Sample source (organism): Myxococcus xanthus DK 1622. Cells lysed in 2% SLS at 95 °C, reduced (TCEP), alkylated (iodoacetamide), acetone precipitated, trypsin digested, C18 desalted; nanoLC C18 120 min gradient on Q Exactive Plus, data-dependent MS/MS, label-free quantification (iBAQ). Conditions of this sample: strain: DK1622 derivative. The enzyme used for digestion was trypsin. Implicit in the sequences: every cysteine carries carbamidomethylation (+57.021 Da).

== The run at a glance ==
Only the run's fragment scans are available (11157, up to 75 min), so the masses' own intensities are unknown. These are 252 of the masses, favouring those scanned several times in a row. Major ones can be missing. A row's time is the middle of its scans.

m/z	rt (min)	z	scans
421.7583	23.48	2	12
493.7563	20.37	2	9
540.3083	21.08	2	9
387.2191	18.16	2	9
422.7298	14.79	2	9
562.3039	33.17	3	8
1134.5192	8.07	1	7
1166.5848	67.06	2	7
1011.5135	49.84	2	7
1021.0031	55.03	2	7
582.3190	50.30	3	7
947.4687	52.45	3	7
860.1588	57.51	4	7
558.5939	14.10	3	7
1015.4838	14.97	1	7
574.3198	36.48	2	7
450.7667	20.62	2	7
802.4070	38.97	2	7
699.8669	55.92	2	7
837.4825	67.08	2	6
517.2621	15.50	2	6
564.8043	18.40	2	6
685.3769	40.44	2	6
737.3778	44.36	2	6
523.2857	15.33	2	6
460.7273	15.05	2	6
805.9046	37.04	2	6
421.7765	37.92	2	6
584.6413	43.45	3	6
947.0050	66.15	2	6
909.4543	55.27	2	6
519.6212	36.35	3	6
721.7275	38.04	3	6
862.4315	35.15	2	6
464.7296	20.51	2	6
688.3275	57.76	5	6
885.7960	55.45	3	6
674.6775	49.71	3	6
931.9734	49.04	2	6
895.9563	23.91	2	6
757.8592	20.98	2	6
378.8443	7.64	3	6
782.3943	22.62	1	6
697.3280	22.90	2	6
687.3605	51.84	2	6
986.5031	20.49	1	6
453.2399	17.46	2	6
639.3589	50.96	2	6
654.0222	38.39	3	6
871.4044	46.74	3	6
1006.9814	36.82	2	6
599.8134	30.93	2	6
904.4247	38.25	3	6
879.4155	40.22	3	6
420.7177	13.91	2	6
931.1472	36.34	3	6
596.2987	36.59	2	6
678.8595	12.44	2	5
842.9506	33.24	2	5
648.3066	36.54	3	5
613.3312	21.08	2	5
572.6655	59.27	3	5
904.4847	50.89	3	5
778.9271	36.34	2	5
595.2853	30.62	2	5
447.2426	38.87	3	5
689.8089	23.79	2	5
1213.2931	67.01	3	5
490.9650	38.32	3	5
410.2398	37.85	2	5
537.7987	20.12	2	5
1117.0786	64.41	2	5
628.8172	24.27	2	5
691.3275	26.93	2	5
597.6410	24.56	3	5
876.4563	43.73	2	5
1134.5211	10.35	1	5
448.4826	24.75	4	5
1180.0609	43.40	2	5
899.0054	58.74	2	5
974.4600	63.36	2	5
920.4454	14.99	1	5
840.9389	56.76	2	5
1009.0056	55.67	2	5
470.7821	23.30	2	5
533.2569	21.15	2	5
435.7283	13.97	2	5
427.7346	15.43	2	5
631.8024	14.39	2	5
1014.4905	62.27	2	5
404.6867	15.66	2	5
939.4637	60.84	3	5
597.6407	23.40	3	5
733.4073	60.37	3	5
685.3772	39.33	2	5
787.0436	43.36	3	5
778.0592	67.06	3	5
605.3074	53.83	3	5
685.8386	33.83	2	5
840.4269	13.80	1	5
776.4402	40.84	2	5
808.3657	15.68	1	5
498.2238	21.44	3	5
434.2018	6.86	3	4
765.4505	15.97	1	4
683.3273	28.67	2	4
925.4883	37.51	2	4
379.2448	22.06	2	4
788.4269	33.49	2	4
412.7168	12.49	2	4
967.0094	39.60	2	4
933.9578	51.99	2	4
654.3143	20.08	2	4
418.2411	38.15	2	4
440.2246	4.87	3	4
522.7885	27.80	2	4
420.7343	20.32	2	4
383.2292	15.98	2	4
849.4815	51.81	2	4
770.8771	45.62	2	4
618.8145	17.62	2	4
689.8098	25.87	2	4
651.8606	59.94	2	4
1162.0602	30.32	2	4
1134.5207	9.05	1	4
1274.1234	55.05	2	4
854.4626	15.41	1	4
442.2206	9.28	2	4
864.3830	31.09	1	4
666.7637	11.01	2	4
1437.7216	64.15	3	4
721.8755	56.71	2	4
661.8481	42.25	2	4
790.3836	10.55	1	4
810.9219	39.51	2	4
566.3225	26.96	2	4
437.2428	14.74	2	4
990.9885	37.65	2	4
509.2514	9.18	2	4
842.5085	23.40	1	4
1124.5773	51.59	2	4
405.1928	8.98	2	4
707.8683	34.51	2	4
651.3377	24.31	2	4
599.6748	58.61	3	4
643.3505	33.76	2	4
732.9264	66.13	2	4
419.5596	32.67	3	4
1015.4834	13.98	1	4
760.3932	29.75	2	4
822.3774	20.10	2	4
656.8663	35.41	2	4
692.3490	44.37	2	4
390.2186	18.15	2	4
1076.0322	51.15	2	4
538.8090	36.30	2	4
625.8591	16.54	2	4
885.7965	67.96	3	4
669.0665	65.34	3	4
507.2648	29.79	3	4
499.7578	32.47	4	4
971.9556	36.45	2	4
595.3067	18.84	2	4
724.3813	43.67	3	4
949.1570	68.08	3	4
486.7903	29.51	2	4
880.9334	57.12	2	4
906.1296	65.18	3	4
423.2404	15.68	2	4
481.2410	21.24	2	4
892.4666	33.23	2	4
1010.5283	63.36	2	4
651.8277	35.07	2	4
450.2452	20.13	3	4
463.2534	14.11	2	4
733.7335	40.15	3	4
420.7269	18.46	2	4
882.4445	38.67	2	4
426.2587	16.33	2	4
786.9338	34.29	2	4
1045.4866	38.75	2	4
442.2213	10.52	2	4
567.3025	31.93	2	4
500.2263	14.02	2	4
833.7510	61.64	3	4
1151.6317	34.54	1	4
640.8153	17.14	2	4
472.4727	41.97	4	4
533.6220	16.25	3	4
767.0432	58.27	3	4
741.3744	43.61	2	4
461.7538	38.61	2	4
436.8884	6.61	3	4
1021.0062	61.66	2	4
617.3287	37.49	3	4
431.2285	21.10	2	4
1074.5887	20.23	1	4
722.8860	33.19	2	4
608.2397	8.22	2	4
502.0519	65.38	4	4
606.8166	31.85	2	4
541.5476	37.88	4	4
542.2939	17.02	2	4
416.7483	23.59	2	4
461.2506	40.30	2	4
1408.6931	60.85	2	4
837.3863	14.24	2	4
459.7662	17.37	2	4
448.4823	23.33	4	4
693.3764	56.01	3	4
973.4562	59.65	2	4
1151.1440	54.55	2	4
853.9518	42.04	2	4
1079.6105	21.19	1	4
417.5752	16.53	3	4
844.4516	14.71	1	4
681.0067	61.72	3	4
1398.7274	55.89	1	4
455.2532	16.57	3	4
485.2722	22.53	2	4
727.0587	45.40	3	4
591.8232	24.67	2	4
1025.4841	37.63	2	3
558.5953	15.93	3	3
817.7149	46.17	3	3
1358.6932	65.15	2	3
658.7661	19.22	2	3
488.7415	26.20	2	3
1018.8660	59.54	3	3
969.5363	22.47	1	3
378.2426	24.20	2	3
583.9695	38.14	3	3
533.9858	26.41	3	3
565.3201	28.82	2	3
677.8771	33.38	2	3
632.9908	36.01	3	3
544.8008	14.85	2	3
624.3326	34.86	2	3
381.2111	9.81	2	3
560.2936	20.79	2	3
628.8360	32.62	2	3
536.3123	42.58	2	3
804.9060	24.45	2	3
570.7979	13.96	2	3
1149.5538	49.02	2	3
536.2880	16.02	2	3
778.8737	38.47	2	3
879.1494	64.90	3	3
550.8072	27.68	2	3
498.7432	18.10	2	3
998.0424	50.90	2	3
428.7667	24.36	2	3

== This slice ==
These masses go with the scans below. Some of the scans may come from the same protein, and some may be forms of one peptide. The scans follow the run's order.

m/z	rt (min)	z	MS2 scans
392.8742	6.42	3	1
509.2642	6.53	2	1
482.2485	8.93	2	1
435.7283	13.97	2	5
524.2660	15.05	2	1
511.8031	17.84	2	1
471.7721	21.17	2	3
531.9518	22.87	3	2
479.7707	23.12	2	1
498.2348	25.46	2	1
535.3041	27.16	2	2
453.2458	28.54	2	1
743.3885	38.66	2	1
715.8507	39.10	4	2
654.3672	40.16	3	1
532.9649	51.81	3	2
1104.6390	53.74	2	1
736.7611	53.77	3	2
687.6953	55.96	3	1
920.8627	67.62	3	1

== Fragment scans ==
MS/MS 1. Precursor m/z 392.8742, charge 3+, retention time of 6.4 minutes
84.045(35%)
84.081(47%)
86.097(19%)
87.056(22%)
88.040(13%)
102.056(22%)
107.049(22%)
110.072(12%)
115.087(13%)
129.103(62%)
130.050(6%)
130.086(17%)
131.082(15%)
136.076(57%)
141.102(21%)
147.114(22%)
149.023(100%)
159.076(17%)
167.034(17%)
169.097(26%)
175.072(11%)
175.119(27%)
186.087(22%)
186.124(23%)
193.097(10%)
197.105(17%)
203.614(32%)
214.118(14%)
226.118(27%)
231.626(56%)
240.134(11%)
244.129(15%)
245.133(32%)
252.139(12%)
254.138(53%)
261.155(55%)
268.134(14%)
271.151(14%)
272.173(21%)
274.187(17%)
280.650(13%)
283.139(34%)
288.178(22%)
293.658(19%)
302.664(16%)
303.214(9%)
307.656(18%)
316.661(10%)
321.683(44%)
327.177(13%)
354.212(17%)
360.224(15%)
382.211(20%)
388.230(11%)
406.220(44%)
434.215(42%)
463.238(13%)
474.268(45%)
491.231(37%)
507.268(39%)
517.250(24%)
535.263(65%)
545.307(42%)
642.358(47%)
What each peak is:
147.114 → y1
261.155 → y2
131.082 → y2²⁺
360.224 → y3
474.268 → y4
545.307 → y5
642.358 → y6
321.683 → y6²⁺
271.151 → b3
434.215 → b4
535.263 → b5
268.134 → b5²⁺
316.661 → b6²⁺
129.103 → y1-H2O
130.086 → y1-NH3
244.129 → y2-NH3
197.105 → b2-NH3
517.250 → b5-H2O
307.656 → b6-H2O²⁺
406.220 → a4
507.268 → a5
283.139 → internal PAN
382.211 → internal PANV
84.081 → imm(K-NH3)
87.056 → imm(N)
136.076 → imm(Y)
Possible sequences:
1) GRGYTPANVNK, 0.99

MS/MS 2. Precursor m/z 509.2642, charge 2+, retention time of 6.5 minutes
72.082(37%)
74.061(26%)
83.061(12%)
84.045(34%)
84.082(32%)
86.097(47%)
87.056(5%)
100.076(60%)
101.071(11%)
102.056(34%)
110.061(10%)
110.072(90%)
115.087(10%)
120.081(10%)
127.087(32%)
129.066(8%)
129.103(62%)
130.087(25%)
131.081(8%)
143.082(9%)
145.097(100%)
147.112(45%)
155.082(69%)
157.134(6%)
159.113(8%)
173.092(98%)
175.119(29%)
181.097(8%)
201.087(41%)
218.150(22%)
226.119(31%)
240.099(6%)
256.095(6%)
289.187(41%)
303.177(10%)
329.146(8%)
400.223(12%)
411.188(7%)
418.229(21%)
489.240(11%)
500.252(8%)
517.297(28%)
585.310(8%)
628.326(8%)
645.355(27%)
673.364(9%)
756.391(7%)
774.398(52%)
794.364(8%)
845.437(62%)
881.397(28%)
What each peak is:
147.112 → y1
218.150 → y2
289.187 → y3
418.229 → y4
517.297 → y5
645.355 → y6
774.398 → y7
845.437 → y8
173.092 → b2
129.103 → y1-H2O
130.087 → y1-NH3
400.223 → y4-H2O
628.326 → y6-NH3
756.391 → y7-H2O
155.082 → b2-H2O
226.119 → b3-H2O
145.097 → a2
115.087 → internal AA-CO
143.082 → internal AA
201.087 → internal AE
329.146 → internal AEQ
72.082 → imm(V)
74.061 → imm(T)
84.045 → imm(E-H2O)
84.082 → imm(K-NH3)
101.071 → imm(Q)
102.056 → imm(E)
Possible sequences:
1) ATAEQVEAAK, 0.99

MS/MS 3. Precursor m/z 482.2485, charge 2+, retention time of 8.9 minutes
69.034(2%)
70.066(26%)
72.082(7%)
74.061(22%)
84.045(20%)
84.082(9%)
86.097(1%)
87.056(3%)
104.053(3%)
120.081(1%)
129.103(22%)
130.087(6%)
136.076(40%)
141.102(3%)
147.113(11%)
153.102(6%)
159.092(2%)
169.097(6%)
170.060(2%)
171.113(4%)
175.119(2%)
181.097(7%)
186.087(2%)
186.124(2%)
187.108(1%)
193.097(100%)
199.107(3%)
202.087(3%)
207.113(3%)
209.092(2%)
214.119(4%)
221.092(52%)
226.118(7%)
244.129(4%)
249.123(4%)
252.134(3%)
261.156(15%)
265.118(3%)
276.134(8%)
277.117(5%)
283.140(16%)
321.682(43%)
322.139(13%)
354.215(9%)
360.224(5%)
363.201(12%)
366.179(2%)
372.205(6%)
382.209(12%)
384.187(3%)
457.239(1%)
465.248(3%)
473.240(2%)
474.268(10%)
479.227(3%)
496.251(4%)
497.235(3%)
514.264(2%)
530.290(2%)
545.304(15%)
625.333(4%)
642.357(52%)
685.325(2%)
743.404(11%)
Compared with scan 1, the neutral mass is about 213.12 Da lighter. Shared peaks include scan 1's y1, y2, y3, y4, y5, y6 and y6²⁺. Moved by the same mass: that scan's b4 to 221.092 (b2 here), b5 to 322.139 (b3 here).
What each peak is:
147.113 → y1
261.156 → y2
360.224 → y3
474.268 → y4
545.304 → y5
642.357 → y6
321.682 → y6²⁺
743.404 → y7
372.205 → y7²⁺
221.092 → b2
322.139 → b3
129.103 → y1-H2O
130.087 → y1-NH3
244.129 → y2-NH3
457.239 → y4-NH3
625.333 → y6-NH3
363.201 → y7-H2O²⁺
685.325 → b7-H2O
193.097 → a2
473.240 → precursor-H2O²⁺
141.102 → internal PA-CO
169.097 → internal PA
171.113 → internal TP-CO
181.097 → internal TP-H2O
186.087 → internal AN
186.124 → internal NV-CO
199.107 → internal TP
214.119 → internal NV
265.118 → internal YT
283.140 → internal PAN
382.209 → internal PANV
384.187 → internal TPAN
496.251 → internal PANVN
70.066 → imm(P)
72.082 → imm(V)
74.061 → imm(T)
84.082 → imm(K-NH3)
87.056 → imm(N)
136.076 → imm(Y)
Possible sequences:
1) GYTPANVNK, 0.99

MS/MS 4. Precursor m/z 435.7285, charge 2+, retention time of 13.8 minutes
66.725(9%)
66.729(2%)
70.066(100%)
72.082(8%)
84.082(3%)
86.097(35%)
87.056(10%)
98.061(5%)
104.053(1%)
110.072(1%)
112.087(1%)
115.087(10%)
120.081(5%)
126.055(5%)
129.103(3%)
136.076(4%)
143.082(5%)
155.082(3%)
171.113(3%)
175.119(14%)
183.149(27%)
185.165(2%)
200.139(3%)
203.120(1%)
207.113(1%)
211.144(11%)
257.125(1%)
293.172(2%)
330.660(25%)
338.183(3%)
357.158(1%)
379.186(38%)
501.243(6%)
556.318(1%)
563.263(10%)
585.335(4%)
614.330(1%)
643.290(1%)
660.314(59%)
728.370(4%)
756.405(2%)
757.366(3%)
What each peak is:
175.119 → y1
563.263 → y5
660.314 → y6
330.660 → y6²⁺
757.366 → y7
379.186 → y7²⁺
211.144 → b2
643.290 → y6-NH3
183.149 → a2
155.082 → internal PG
357.158 → internal PGMA
70.066 → imm(P)
86.097 → imm(L/I)
104.053 → imm(M)
112.087 → imm(R-NH3)
Possible sequences:
1) LPPGMAER, 0.95
Probable co-eluting peptide: AANIYYR, charge 2, m/z 435.73; its peaks: b2 143.082, b3 257.125, y2 338.183, y3 501.243, y4 614.330, y5 728.370

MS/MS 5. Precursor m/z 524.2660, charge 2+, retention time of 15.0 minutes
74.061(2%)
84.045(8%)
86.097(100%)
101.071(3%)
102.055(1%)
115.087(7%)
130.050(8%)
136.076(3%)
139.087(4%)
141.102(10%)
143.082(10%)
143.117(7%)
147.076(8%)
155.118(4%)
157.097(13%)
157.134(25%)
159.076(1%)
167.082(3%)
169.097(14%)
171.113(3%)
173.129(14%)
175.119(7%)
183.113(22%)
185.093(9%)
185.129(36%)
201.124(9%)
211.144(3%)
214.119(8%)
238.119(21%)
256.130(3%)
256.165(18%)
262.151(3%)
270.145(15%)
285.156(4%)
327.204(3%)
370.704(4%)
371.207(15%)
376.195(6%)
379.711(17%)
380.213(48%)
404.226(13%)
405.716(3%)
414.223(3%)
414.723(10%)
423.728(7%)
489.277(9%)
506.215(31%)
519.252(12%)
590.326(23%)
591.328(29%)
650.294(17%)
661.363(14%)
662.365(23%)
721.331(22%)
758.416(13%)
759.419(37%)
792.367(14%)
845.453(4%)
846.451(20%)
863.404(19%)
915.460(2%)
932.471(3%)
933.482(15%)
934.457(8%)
What each peak is:
175.119 → y1
404.226 → y4
519.252 → y5
650.294 → y6
721.331 → y7
792.367 → y8
863.404 → y9
185.129 → b2
256.165 → b3
327.204 → b4
157.134 → a2
214.119 → internal AAA
285.156 → internal AAAA
74.061 → imm(T)
86.097 → imm(L/I)
Possible sequences:
1) LAAAAMDATGR, 0.99
Probable co-eluting peptide: LSSPATLNSR, charge 2, m/z 523.29; its peaks: b2 201.124, y2 262.151, y3 376.195, y4 489.277, y5 590.326, y6 661.363, y7 758.416, y8 845.453

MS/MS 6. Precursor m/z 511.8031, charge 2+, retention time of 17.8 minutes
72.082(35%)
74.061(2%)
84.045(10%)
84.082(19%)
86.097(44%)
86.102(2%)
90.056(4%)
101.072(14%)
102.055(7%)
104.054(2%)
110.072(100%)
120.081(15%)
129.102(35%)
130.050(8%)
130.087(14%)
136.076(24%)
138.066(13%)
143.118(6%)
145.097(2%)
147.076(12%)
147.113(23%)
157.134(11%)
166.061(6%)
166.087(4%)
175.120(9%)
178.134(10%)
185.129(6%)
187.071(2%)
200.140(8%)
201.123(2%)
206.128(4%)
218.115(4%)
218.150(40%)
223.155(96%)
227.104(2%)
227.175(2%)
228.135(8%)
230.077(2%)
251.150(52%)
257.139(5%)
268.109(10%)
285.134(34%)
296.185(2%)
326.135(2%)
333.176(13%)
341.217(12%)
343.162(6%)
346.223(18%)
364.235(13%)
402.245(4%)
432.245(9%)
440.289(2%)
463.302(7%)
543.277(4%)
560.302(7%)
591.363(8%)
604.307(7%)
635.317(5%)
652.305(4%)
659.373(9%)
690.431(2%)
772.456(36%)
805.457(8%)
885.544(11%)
What each peak is:
147.113 → y1
218.150 → y2
333.176 → y3
432.245 → y4
560.302 → y5
659.373 → y6
772.456 → y7
885.544 → y8
251.150 → b2
364.235 → b3
463.302 → b4
591.363 → b5
296.185 → b5²⁺
690.431 → b6
805.457 → b7
129.102 → y1-H2O
130.087 → y1-NH3
200.140 → y2-H2O
201.123 → y2-NH3
543.277 → y5-NH3
346.223 → b3-H2O
223.155 → a2
187.071 → internal DA
227.175 → internal IL
228.135 → internal VQ
341.217 → internal LVQ
343.162 → internal QVD
440.289 → internal LVQV
72.082 → imm(V)
84.045 → imm(Q-NH3)
84.082 → imm(K-NH3)
86.097 → imm(L/I)
101.072 → imm(Q)
110.072 → imm(H)
Possible sequences:
1) HILVQVDAK, 0.99

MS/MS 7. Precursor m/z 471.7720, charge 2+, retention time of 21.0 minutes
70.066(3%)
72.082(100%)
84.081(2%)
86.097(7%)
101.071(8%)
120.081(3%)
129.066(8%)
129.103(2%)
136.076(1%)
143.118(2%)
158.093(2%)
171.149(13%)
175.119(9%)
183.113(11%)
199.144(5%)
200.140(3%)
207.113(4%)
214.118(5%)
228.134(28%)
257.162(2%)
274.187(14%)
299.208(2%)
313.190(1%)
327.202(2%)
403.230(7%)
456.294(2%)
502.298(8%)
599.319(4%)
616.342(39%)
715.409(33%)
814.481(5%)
What each peak is:
175.119 → y1
274.187 → y2
403.230 → y3
502.298 → y4
616.342 → y5
715.409 → y6
814.481 → y7
129.066 → b2
228.134 → b3
327.202 → b4
158.093 → y1-NH3
257.162 → y2-NH3
599.319 → y5-NH3
101.071 → a2
200.140 → a3
299.208 → a4
171.149 → internal VV-CO
199.144 → internal VV
214.118 → internal VN
313.190 → internal VVN
72.082 → imm(V)
Possible sequences:
1) GAVVNVEVR, 0.99

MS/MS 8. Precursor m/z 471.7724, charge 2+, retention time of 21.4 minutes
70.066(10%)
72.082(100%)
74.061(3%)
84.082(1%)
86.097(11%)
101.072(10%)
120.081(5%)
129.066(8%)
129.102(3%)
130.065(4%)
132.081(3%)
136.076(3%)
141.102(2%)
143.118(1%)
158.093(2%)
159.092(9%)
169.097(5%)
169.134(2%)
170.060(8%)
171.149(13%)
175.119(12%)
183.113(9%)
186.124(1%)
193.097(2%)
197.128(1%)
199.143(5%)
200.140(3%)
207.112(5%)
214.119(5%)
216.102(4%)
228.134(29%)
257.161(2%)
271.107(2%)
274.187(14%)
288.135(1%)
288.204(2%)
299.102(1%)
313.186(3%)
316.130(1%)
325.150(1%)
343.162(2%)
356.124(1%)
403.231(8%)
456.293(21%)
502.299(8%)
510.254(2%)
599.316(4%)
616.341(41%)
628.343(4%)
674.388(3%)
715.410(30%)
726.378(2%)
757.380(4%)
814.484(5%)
Same precursor as scan 7 and at about the same time. Recurring here: scan 7's b3, y1, y2, y3, y4, y5, y6 and y7.
What each peak is:
175.119 → y1
274.187 → y2
403.231 → y3
502.299 → y4
616.341 → y5
715.410 → y6
814.484 → y7
129.066 → b2
228.134 → b3
158.093 → y1-NH3
257.161 → y2-NH3
599.316 → y5-NH3
101.072 → a2
200.140 → a3
171.149 → internal VV-CO
186.124 → internal VN-CO
199.143 → internal VV
214.119 → internal VN
313.186 → internal VVN
325.150 → internal NVE-H2O
343.162 → internal NVE
72.082 → imm(V)
Possible sequences:
1) GAVVNVEVR, 0.99

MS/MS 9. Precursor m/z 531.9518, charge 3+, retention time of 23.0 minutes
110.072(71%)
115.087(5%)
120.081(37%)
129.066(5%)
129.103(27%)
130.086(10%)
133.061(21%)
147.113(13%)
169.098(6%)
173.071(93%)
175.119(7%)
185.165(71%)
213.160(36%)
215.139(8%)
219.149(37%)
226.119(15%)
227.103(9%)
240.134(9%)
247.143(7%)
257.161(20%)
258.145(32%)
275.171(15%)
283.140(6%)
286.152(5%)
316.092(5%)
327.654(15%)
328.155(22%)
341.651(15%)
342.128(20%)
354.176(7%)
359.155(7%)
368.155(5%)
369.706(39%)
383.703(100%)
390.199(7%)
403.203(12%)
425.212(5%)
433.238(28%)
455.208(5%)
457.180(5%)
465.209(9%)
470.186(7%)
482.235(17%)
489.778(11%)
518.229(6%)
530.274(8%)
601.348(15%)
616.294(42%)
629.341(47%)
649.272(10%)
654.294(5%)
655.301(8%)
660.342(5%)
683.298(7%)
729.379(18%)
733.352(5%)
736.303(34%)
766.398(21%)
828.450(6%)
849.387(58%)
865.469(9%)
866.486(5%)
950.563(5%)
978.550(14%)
What each peak is:
147.113 → y1
275.171 → y2
390.199 → y3
616.294 → y5
729.379 → y6
828.450 → y7
286.152 → b2
530.274 → b4
629.341 → b5
766.398 → b6
383.703 → b6²⁺
865.469 → b7
433.238 → b7²⁺
978.550 → b8
489.778 → b8²⁺
660.342 → b11²⁺
129.103 → y1-H2O
130.086 → y1-NH3
257.161 → y2-H2O
258.145 → y2-NH3
601.348 → a5
950.563 → a8
185.165 → internal VL-CO
213.160 → internal VL
219.149 → internal FV-CO
227.103 → internal PE
247.143 → internal FV
342.128 → internal PED
470.186 → internal PEDQ
110.072 → imm(H)
120.081 → imm(F)
Possible sequences:
1) ERPFVHVLPEDQK, 0.98

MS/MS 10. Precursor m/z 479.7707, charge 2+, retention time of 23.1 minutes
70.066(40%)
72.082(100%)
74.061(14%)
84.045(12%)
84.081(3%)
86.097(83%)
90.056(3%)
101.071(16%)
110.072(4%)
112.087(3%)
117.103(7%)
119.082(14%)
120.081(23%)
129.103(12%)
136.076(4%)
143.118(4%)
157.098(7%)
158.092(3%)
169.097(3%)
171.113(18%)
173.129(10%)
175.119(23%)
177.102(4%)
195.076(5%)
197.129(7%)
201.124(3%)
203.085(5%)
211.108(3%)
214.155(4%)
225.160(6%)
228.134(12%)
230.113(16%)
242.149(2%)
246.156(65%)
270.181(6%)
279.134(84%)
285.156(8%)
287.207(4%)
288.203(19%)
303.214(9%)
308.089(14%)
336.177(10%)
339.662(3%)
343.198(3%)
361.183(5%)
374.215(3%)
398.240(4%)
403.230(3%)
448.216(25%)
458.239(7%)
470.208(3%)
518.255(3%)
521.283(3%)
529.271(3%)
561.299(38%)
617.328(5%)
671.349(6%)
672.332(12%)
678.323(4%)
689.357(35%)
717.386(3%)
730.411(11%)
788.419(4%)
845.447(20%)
What each peak is:
175.119 → y1
246.156 → y2
361.183 → y3
448.216 → y4
561.299 → y5
689.357 → y6
788.419 → y7
845.447 → y8
171.113 → b2
270.181 → b3
398.240 → b4
158.092 → y1-NH3
671.349 → y6-H2O
672.332 → y6-NH3
336.177 → y6-H2O²⁺
143.118 → a2
129.103 → internal GV-CO
157.098 → internal GV
173.129 → internal LS-CO
201.124 → internal LS
214.155 → internal QL-CO
228.134 → internal VQ
242.149 → internal QL
285.156 → internal GVQ
72.082 → imm(V)
84.045 → imm(Q-NH3)
86.097 → imm(L/I)
101.071 → imm(Q)
112.087 → imm(R-NH3)
Possible sequences:
1) LGVQLSDAR, 0.99

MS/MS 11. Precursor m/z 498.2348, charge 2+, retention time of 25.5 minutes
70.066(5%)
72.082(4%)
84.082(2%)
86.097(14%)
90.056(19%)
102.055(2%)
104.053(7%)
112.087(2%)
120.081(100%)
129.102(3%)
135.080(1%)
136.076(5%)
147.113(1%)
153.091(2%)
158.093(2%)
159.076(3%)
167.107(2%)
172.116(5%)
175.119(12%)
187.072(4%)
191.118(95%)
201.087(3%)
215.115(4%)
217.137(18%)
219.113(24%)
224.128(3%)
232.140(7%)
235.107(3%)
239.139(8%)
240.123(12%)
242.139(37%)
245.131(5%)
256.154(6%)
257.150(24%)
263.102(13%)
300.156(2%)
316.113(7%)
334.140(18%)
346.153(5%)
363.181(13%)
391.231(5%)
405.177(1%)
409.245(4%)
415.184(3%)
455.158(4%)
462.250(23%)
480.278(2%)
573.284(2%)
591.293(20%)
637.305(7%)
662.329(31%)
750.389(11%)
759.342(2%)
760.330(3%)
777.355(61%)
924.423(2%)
What each peak is:
175.119 → y1
232.140 → y2
363.181 → y3
462.250 → y4
591.293 → y5
662.329 → y6
777.355 → y7
924.423 → y8
219.113 → b2
334.140 → b3
405.177 → b4
158.093 → y1-NH3
215.115 → y2-NH3
346.153 → y3-NH3
573.284 → y5-H2O
759.342 → y7-H2O
760.330 → y7-NH3
191.118 → a2
159.076 → internal DA-CO
187.072 → internal DA
201.087 → internal AE
235.107 → internal FD-CO
263.102 → internal FD
300.156 → internal AEV
316.113 → internal DAE
415.184 → internal DAEV
72.082 → imm(V)
102.055 → imm(E)
104.053 → imm(M)
112.087 → imm(R-NH3)
120.081 → imm(F)
Possible sequences:
1) AFDAEVMGR, 0.99

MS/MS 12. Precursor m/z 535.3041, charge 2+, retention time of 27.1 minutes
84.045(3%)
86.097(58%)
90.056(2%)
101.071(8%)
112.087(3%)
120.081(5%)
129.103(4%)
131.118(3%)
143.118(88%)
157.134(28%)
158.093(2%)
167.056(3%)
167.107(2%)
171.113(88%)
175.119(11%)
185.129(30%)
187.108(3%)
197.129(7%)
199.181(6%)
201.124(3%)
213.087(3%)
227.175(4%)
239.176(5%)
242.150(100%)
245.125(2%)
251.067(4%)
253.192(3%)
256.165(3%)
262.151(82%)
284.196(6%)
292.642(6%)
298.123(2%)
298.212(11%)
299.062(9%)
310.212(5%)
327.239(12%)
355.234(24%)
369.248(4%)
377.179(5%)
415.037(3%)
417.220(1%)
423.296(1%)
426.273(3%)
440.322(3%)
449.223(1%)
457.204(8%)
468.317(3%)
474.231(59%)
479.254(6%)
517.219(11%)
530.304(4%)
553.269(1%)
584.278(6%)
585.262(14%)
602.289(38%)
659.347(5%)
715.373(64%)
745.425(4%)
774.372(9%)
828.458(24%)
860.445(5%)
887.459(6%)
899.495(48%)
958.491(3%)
What each peak is:
175.119 → y1
262.151 → y2
377.179 → y3
474.231 → y4
602.289 → y5
715.373 → y6
828.458 → y7
899.495 → y8
171.113 → b2
242.150 → b3
355.234 → b4
468.317 → b5
158.093 → y1-NH3
245.125 → y2-NH3
457.204 → y4-NH3
584.278 → y5-H2O
585.262 → y5-NH3
292.642 → y5-H2O²⁺
143.118 → a2
327.239 → a4
440.322 → a5
157.134 → internal AL-CO
185.129 → internal AL
199.181 → internal LL-CO
213.087 → internal PD
227.175 → internal LL
284.196 → internal VAL
298.212 → internal ALL
426.273 → internal ALLQ
84.045 → imm(Q-NH3)
86.097 → imm(L/I)
101.071 → imm(Q)
112.087 → imm(R-NH3)
Possible sequences:
1) AVALLQPDSR, 0.99

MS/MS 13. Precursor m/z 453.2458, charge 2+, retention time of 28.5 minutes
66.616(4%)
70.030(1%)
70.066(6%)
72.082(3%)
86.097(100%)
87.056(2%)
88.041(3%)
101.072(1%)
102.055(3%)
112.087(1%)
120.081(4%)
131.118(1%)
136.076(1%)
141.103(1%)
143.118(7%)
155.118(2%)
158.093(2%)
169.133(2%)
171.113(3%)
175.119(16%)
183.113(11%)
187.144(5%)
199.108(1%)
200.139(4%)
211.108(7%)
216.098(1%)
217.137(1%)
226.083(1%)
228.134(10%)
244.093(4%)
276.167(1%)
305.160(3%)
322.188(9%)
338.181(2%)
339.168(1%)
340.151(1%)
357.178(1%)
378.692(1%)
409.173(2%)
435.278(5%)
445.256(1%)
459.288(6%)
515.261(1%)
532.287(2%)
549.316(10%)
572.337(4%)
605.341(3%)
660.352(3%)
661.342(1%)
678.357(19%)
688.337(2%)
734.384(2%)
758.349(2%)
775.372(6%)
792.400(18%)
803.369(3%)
What each peak is:
175.119 → y1
322.188 → y2
549.316 → y4
678.357 → y5
792.400 → y6
228.134 → b2
357.178 → b3
158.093 → y1-NH3
305.160 → y2-NH3
532.287 → y4-NH3
660.352 → y5-H2O
775.372 → y6-NH3
211.108 → b2-NH3
339.168 → b3-H2O
340.151 → b3-NH3
200.139 → a2
216.098 → internal NE-CO
226.083 → internal NE-H2O
244.093 → internal NE
86.097 → imm(L/I)
87.056 → imm(N)
102.055 → imm(E)
112.087 → imm(R-NH3)
120.081 → imm(F)
Possible sequences:
1) LNENLFR, 0.99

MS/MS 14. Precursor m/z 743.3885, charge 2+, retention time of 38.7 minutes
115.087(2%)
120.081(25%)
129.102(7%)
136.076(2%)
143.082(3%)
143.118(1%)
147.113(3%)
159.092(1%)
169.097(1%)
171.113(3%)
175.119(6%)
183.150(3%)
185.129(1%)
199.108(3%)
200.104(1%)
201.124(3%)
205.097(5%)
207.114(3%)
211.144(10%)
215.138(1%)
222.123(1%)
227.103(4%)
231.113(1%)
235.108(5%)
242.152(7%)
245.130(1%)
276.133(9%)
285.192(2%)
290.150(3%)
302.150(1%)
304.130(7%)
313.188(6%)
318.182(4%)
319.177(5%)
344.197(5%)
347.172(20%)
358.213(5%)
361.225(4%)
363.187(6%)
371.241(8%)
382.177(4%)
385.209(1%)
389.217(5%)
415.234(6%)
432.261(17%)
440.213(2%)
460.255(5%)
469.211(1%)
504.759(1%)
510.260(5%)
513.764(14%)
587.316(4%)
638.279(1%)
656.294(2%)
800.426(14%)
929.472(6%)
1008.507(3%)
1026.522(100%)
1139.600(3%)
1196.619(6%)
What each peak is:
175.119 → y1
371.241 → y3
587.316 → y5
800.426 → y8
929.472 → y9
1026.522 → y10
513.764 → y10²⁺
1139.600 → y11
1196.619 → y12
143.082 → b2
290.150 → b3
347.172 → b4
460.255 → b5
1008.507 → y10-H2O
504.759 → y10-H2O²⁺
115.087 → a2
319.177 → a4
432.261 → a5
143.118 → internal GL-CO
171.113 → internal GL
183.150 → internal LP-CO
199.108 → internal PE-CO
205.097 → internal FG
211.144 → internal LP
227.103 → internal PE
276.133 → internal AFG
318.182 → internal FGL
389.217 → internal AFGL
415.234 → internal FGLP
440.213 → internal PEGGV
120.081 → imm(F)
Possible sequences:
1) AAFGLPEGGVSEPVR, 0.99

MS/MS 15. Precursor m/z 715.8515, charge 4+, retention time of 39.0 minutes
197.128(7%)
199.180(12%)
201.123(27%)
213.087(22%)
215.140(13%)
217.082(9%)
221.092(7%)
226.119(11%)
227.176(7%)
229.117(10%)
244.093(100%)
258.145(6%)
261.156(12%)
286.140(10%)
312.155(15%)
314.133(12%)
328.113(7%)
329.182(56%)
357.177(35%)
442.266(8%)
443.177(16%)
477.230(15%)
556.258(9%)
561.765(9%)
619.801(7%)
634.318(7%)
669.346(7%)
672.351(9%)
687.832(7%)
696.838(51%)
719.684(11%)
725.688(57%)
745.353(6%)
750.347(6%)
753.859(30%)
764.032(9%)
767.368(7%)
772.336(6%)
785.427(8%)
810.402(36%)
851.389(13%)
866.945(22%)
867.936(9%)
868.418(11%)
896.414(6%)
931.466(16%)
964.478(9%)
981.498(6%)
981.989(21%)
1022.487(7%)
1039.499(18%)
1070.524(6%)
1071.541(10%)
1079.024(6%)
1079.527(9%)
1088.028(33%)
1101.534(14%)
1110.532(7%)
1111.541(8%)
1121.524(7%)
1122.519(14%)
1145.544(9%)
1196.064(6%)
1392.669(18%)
What each peak is:
261.156 → y3
477.230 → y5
851.389 → y8
964.478 → y9
1101.534 → y10
619.801 → y11²⁺
1392.669 → y13
696.838 → y13²⁺
753.859 → y14²⁺
810.402 → y15²⁺
866.945 → y16²⁺
931.466 → y17²⁺
981.989 → y18²⁺
1039.499 → y19²⁺
1088.028 → y20²⁺
725.688 → y20³⁺
1145.544 → y21²⁺
764.032 → y21³⁺
1196.064 → y22²⁺
244.093 → b3
357.177 → b4
687.832 → y13-H2O²⁺
745.353 → y14-NH3²⁺
1079.024 → y20-H2O²⁺
329.182 → a4
197.128 → internal IT-H2O
199.180 → internal II-CO
201.123 → internal IS
213.087 → internal DP
215.140 → internal IT
217.082 → internal TD
227.176 → internal II
229.117 → internal DI
286.140 → internal GDI
314.133 → internal TDP
328.113 → internal DPD
443.177 → internal PDTE
556.258 → internal PDTEI
669.346 → internal PDTEIL
1079.527 → y20-H2O²⁺ isotope
Possible sequences:
1) AGDIITDPDTEILNPGHHICTISEGGK, 0.99

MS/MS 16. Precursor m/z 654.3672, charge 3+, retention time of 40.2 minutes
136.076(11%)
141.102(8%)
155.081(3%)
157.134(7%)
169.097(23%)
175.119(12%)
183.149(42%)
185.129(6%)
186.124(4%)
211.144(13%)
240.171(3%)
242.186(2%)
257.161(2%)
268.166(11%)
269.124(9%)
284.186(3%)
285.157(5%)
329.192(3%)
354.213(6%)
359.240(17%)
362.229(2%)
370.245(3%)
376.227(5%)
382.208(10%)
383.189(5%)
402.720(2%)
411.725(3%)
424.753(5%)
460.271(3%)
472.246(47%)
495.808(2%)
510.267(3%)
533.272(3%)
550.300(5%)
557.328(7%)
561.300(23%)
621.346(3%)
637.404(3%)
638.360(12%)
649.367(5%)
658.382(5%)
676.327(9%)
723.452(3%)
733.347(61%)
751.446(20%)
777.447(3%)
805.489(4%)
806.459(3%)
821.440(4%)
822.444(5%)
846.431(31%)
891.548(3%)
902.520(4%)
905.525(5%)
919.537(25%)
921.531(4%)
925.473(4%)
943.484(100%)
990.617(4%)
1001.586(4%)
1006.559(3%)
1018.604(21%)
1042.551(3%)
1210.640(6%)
What each peak is:
175.119 → y1
359.240 → y3
561.300 → y5
676.327 → y6
733.347 → y7
846.431 → y8
943.484 → y9
472.246 → y9²⁺
1042.551 → y10
1210.640 → y12
242.186 → b2
370.245 → b4
638.360 → b7
751.446 → b8
376.227 → b8²⁺
424.753 → b9²⁺
919.537 → b10
460.271 → b10²⁺
1018.604 → b11
925.473 → y9-H2O
141.102 → b3-H2O²⁺
1001.586 → b11-NH3
723.452 → a8
155.081 → internal PG
157.134 → internal AL-CO
169.097 → internal AP
183.149 → internal LP-CO
185.129 → internal AL
186.124 → internal KG
211.144 → internal LP
257.161 → internal KGA
268.166 → internal PAV
269.124 → internal PGN
285.157 → internal GNL
354.213 → internal KGAP
382.208 → internal PGNL
383.189 → internal PLGD
550.300 → internal PGNLPA
Possible sequences:
1) LKGAPGNLPAVPLGDSDALR, 0.99

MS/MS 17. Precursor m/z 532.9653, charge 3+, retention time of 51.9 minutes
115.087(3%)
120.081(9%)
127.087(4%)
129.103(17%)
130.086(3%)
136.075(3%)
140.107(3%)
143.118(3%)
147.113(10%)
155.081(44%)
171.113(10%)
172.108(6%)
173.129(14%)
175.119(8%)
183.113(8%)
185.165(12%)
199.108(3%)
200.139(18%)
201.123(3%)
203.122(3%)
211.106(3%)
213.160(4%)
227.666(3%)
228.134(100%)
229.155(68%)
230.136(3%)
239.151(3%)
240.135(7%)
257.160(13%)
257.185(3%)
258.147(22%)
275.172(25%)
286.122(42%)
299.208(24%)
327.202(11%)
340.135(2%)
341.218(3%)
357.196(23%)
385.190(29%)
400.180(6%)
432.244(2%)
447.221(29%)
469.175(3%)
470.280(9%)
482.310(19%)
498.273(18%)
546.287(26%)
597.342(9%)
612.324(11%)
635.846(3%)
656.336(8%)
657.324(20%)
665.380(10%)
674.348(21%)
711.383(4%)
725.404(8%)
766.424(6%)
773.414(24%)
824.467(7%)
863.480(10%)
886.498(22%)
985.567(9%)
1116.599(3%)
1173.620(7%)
What each peak is:
147.113 → y1
275.172 → y2
447.221 → y4
546.287 → y5
674.348 → y6
773.414 → y7
886.498 → y8
985.567 → y9
1116.599 → y10
1173.620 → y11
635.846 → y12²⁺
228.134 → b3
327.202 → b4
612.324 → b7
711.383 → b8
824.467 → b9
129.103 → y1-H2O
130.086 → y1-NH3
257.160 → y2-H2O
258.147 → y2-NH3
656.336 → y6-H2O
657.324 → y6-NH3
200.139 → a3
299.208 → a4
127.087 → internal PG-CO
143.118 → internal GL-CO
155.081 → internal PG
171.113 → internal GL
185.165 → internal LV-CO
213.160 → internal LV
286.122 → internal PGM
341.218 → internal LVQ
385.190 → internal VPGM
400.180 → internal QVGD
498.273 → internal PGMVL
597.342 → internal PGMVLV
Possible sequences:
1) GGLVPGMVLVQVGDQK, 0.99

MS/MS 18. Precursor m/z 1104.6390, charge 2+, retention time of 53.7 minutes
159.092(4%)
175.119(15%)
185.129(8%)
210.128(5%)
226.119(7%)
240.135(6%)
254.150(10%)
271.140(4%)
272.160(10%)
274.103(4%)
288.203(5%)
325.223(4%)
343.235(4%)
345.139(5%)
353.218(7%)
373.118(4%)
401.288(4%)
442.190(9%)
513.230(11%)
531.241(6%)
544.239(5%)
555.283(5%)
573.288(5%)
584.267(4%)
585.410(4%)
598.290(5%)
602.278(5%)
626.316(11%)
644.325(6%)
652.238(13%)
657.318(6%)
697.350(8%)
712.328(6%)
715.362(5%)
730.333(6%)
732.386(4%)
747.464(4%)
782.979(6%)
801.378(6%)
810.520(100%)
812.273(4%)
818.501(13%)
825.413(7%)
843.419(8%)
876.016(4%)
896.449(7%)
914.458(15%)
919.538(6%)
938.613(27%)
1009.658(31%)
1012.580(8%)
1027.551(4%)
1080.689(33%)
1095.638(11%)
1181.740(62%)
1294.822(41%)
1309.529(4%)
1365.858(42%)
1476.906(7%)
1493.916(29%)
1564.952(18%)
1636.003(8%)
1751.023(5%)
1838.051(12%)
What each peak is:
175.119 → y1
288.203 → y2
401.288 → y3
585.410 → y5
810.520 → y8
938.613 → y9
1009.658 → y10
1080.689 → y11
1181.740 → y12
1294.822 → y13
1365.858 → y14
1493.916 → y15
747.464 → y15²⁺
1564.952 → y16
782.979 → y16²⁺
1636.003 → y17
818.501 → y17²⁺
1751.023 → y18
876.016 → y18²⁺
1838.051 → y19
1012.580 → y21²⁺
185.129 → b2
272.160 → b3
573.288 → b6
644.325 → b7
715.362 → b8
843.419 → b9
914.458 → b10
1027.551 → b11
254.150 → b3-H2O
353.218 → b4-H2O
555.283 → b6-H2O
626.316 → b7-H2O
697.350 → b8-H2O
825.413 → b9-H2O
896.449 → b10-H2O
1095.638 → precursor-H2O²⁺
226.119 → internal PGA
271.140 → internal AAQ
274.103 → internal SDA
345.139 → internal SDAA
Possible sequences:
1) IASVSDAAQALTAAKPGAALLLR, 0.99

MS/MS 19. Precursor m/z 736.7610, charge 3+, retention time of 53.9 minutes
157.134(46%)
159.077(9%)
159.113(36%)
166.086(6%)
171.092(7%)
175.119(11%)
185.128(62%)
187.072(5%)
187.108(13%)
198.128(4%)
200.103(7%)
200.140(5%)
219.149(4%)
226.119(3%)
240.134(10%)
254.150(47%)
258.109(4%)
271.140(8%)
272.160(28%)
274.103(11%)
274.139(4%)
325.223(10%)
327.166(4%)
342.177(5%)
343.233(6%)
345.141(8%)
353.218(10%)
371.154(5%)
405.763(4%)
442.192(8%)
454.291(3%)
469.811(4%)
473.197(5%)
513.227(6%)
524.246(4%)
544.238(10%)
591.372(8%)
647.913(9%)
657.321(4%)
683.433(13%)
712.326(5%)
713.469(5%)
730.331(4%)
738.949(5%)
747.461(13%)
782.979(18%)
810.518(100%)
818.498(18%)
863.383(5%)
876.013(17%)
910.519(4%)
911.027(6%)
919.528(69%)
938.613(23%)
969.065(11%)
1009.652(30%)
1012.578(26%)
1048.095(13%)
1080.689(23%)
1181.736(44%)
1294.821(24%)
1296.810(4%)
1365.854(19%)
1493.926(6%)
The same neutral mass as scan 18, in a different charge state and at about the same time. The peaks in common include scan 18's y13, y14, y15, y15²⁺, y16²⁺, y17²⁺, y18²⁺ and y21²⁺.
What each peak is:
175.119 → y1
713.469 → y7
810.518 → y8
405.763 → y8²⁺
938.613 → y9
469.811 → y9²⁺
1009.652 → y10
1080.689 → y11
1181.736 → y12
591.372 → y12²⁺
1294.821 → y13
647.913 → y13²⁺
1365.854 → y14
683.433 → y14²⁺
1493.926 → y15
747.461 → y15²⁺
782.979 → y16²⁺
818.498 → y17²⁺
876.013 → y18²⁺
919.528 → y19²⁺
969.065 → y20²⁺
1012.578 → y21²⁺
1048.095 → y22²⁺
185.128 → b2
272.160 → b3
738.949 → y15-NH3²⁺
910.519 → y19-H2O²⁺
254.150 → b3-H2O
353.218 → b4-H2O
157.134 → a2
159.077 → internal AS
159.113 → internal SV-CO
187.072 → internal DA
187.108 → internal SV
200.103 → internal AQ
200.140 → internal AK
226.119 → internal PGA
258.109 → internal DAA
271.140 → internal AAQ
274.103 → internal SDA
274.139 → internal SVS
342.177 → internal AAQA
345.141 → internal SDAA
911.027 → y19-H2O²⁺ isotope
Possible sequences:
1) IASVSDAAQALTAAKPGAALLLR, 0.99

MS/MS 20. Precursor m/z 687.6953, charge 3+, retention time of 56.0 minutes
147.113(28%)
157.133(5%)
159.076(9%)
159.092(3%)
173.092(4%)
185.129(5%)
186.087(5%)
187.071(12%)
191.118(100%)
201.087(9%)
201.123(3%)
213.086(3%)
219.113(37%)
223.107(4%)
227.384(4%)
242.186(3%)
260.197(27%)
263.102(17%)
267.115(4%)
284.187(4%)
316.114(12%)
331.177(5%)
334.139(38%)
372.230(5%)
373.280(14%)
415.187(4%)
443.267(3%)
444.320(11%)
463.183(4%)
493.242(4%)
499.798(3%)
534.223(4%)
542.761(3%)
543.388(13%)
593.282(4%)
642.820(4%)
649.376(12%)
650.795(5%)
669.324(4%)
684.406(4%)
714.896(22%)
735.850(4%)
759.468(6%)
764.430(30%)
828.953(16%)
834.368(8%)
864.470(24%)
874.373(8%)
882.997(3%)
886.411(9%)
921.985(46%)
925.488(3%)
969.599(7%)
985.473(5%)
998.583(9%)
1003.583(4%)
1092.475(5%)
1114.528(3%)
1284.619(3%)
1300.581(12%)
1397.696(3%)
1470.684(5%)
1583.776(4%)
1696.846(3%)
What each peak is:
147.113 → y1
260.197 → y2
373.280 → y3
444.320 → y4
543.388 → y5
759.468 → y7
969.599 → y9
649.376 → y12²⁺
714.896 → y13²⁺
764.430 → y14²⁺
828.953 → y15²⁺
864.470 → y16²⁺
921.985 → y17²⁺
219.113 → b2
334.139 → b3
534.223 → b5
1092.475 → b10
242.186 → y2-H2O
191.118 → a2
157.133 → internal AL-CO
159.076 → internal DA-CO
173.092 → internal AE-CO
185.129 → internal AL
187.071 → internal DA
201.087 → internal AE
213.086 → internal DP
263.102 → internal FD
316.114 → internal DAE
463.183 → internal FDAE
Possible sequences:
1) AFDAEVMGRDPLTDVALLK, 0.99

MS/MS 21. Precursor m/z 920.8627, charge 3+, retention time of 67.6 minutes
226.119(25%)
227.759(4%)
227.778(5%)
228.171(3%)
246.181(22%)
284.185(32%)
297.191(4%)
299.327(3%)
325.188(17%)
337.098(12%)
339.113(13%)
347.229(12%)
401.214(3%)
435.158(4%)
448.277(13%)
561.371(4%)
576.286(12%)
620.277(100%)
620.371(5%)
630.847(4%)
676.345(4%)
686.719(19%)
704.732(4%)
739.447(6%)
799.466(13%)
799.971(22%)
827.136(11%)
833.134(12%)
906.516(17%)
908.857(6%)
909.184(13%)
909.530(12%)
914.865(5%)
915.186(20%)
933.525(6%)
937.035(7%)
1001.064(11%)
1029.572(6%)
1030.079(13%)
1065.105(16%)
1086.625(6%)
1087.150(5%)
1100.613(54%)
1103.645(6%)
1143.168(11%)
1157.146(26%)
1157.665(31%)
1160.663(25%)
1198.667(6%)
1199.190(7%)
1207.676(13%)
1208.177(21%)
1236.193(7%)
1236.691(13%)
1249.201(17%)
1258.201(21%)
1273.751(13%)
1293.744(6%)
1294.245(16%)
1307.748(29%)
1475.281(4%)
What each peak is:
246.181 → y2
347.229 → y3
448.277 → y4
630.847 → b12²⁺
937.035 → b18²⁺
1001.064 → b19²⁺
1029.572 → b20²⁺
1065.105 → b21²⁺
1100.613 → b22²⁺
1157.146 → b23²⁺
1207.676 → b24²⁺
1258.201 → b25²⁺
1307.748 → b26²⁺
228.171 → y2-H2O
1157.665 → y12-H2O
1198.667 → b24-H2O²⁺
1249.201 → b25-H2O²⁺
914.865 → precursor-H2O³⁺
915.186 → precursor-NH3³⁺
1030.079 → b20²⁺ isotope
1208.177 → b24²⁺ isotope
Possible sequences:
1) GFGTTLGNSLRRVLLSSLQGAAITTVK, 0.90

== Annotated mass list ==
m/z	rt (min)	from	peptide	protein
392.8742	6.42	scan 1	GRGYTPANVNK	rpoA
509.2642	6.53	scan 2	ATAEQVEAAK	Peptidylprolyl cis-trans isomerase (Q1DF35)
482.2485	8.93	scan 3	GYTPANVNK	rpoA
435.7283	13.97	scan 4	LPPGMAER	Protease DO family protein (Q1DDS8)
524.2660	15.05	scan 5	LAAAAMDATGR	atpE
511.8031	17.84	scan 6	HILVQVDAK	Peptidylprolyl cis-trans isomerase (Q1DF35)
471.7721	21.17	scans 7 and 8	GAVVNVEVR	Protease DO family protein (Q1DDS8)
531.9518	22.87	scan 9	ERPFVHVLPEDQK	PAP2 family protein (Q1D940)
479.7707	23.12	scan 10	LGVQLSDAR	Protease DO family protein (Q1DDS8)
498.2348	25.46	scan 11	AFDAEVMGR	Protease DO family protein (Q1DDS8)
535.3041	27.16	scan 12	AVALLQPDSR	Protease DO family protein (Q1DDS8)
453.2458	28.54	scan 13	LNENLFR	rpoA
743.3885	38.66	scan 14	AAFGLPEGGVSEPVR	Peptidylprolyl cis-trans isomerase (Q1DF35)
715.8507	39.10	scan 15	AGDIITDPDTEILNPGHHICTISEGGK	rpoA
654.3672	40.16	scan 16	LKGAPGNLPAVPLGDSDALR	Protease DO family protein (Q1DDS8)
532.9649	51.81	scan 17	GGLVPGMVLVQVGDQK	Protease DO family protein (Q1DDS8)
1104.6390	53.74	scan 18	IASVSDAAQALTAAKPGAALLLR	Protease DO family protein (Q1DDS8)
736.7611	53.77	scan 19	IASVSDAAQALTAAKPGAALLLR	Protease DO family protein (Q1DDS8)
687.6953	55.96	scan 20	AFDAEVMGRDPLTDVALLK	Protease DO family protein (Q1DDS8)
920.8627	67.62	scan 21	GFGTTLGNSLRRVLLSSLQGAAITTVK	rpoA

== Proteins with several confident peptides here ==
- Scans 1, 3, 13, 15 and 21: 5 peptides of DNA-directed RNA polymerase subunit alpha (rpoA, Q1D748). These scans cover residues 41-67, 119-145, 155-165 and 255-261 of its 340 residues.
- Scans 2, 6 and 14: 3 peptides of Peptidylprolyl cis-trans isomerase (MXAN_0468, Q1DF35). These scans cover residues 184-202 and 253-267 of its 325 residues.
- Scans 4, 7, 8, 10, 11, 12, 16, 17, 18, 19 and 20: 9 peptides of Protease DO family protein (MXAN_0934, Q1DDS8). These scans cover residues 83-91, 103-110, 163-201, 365-374, 417-425 and 443-481 of its 500 residues.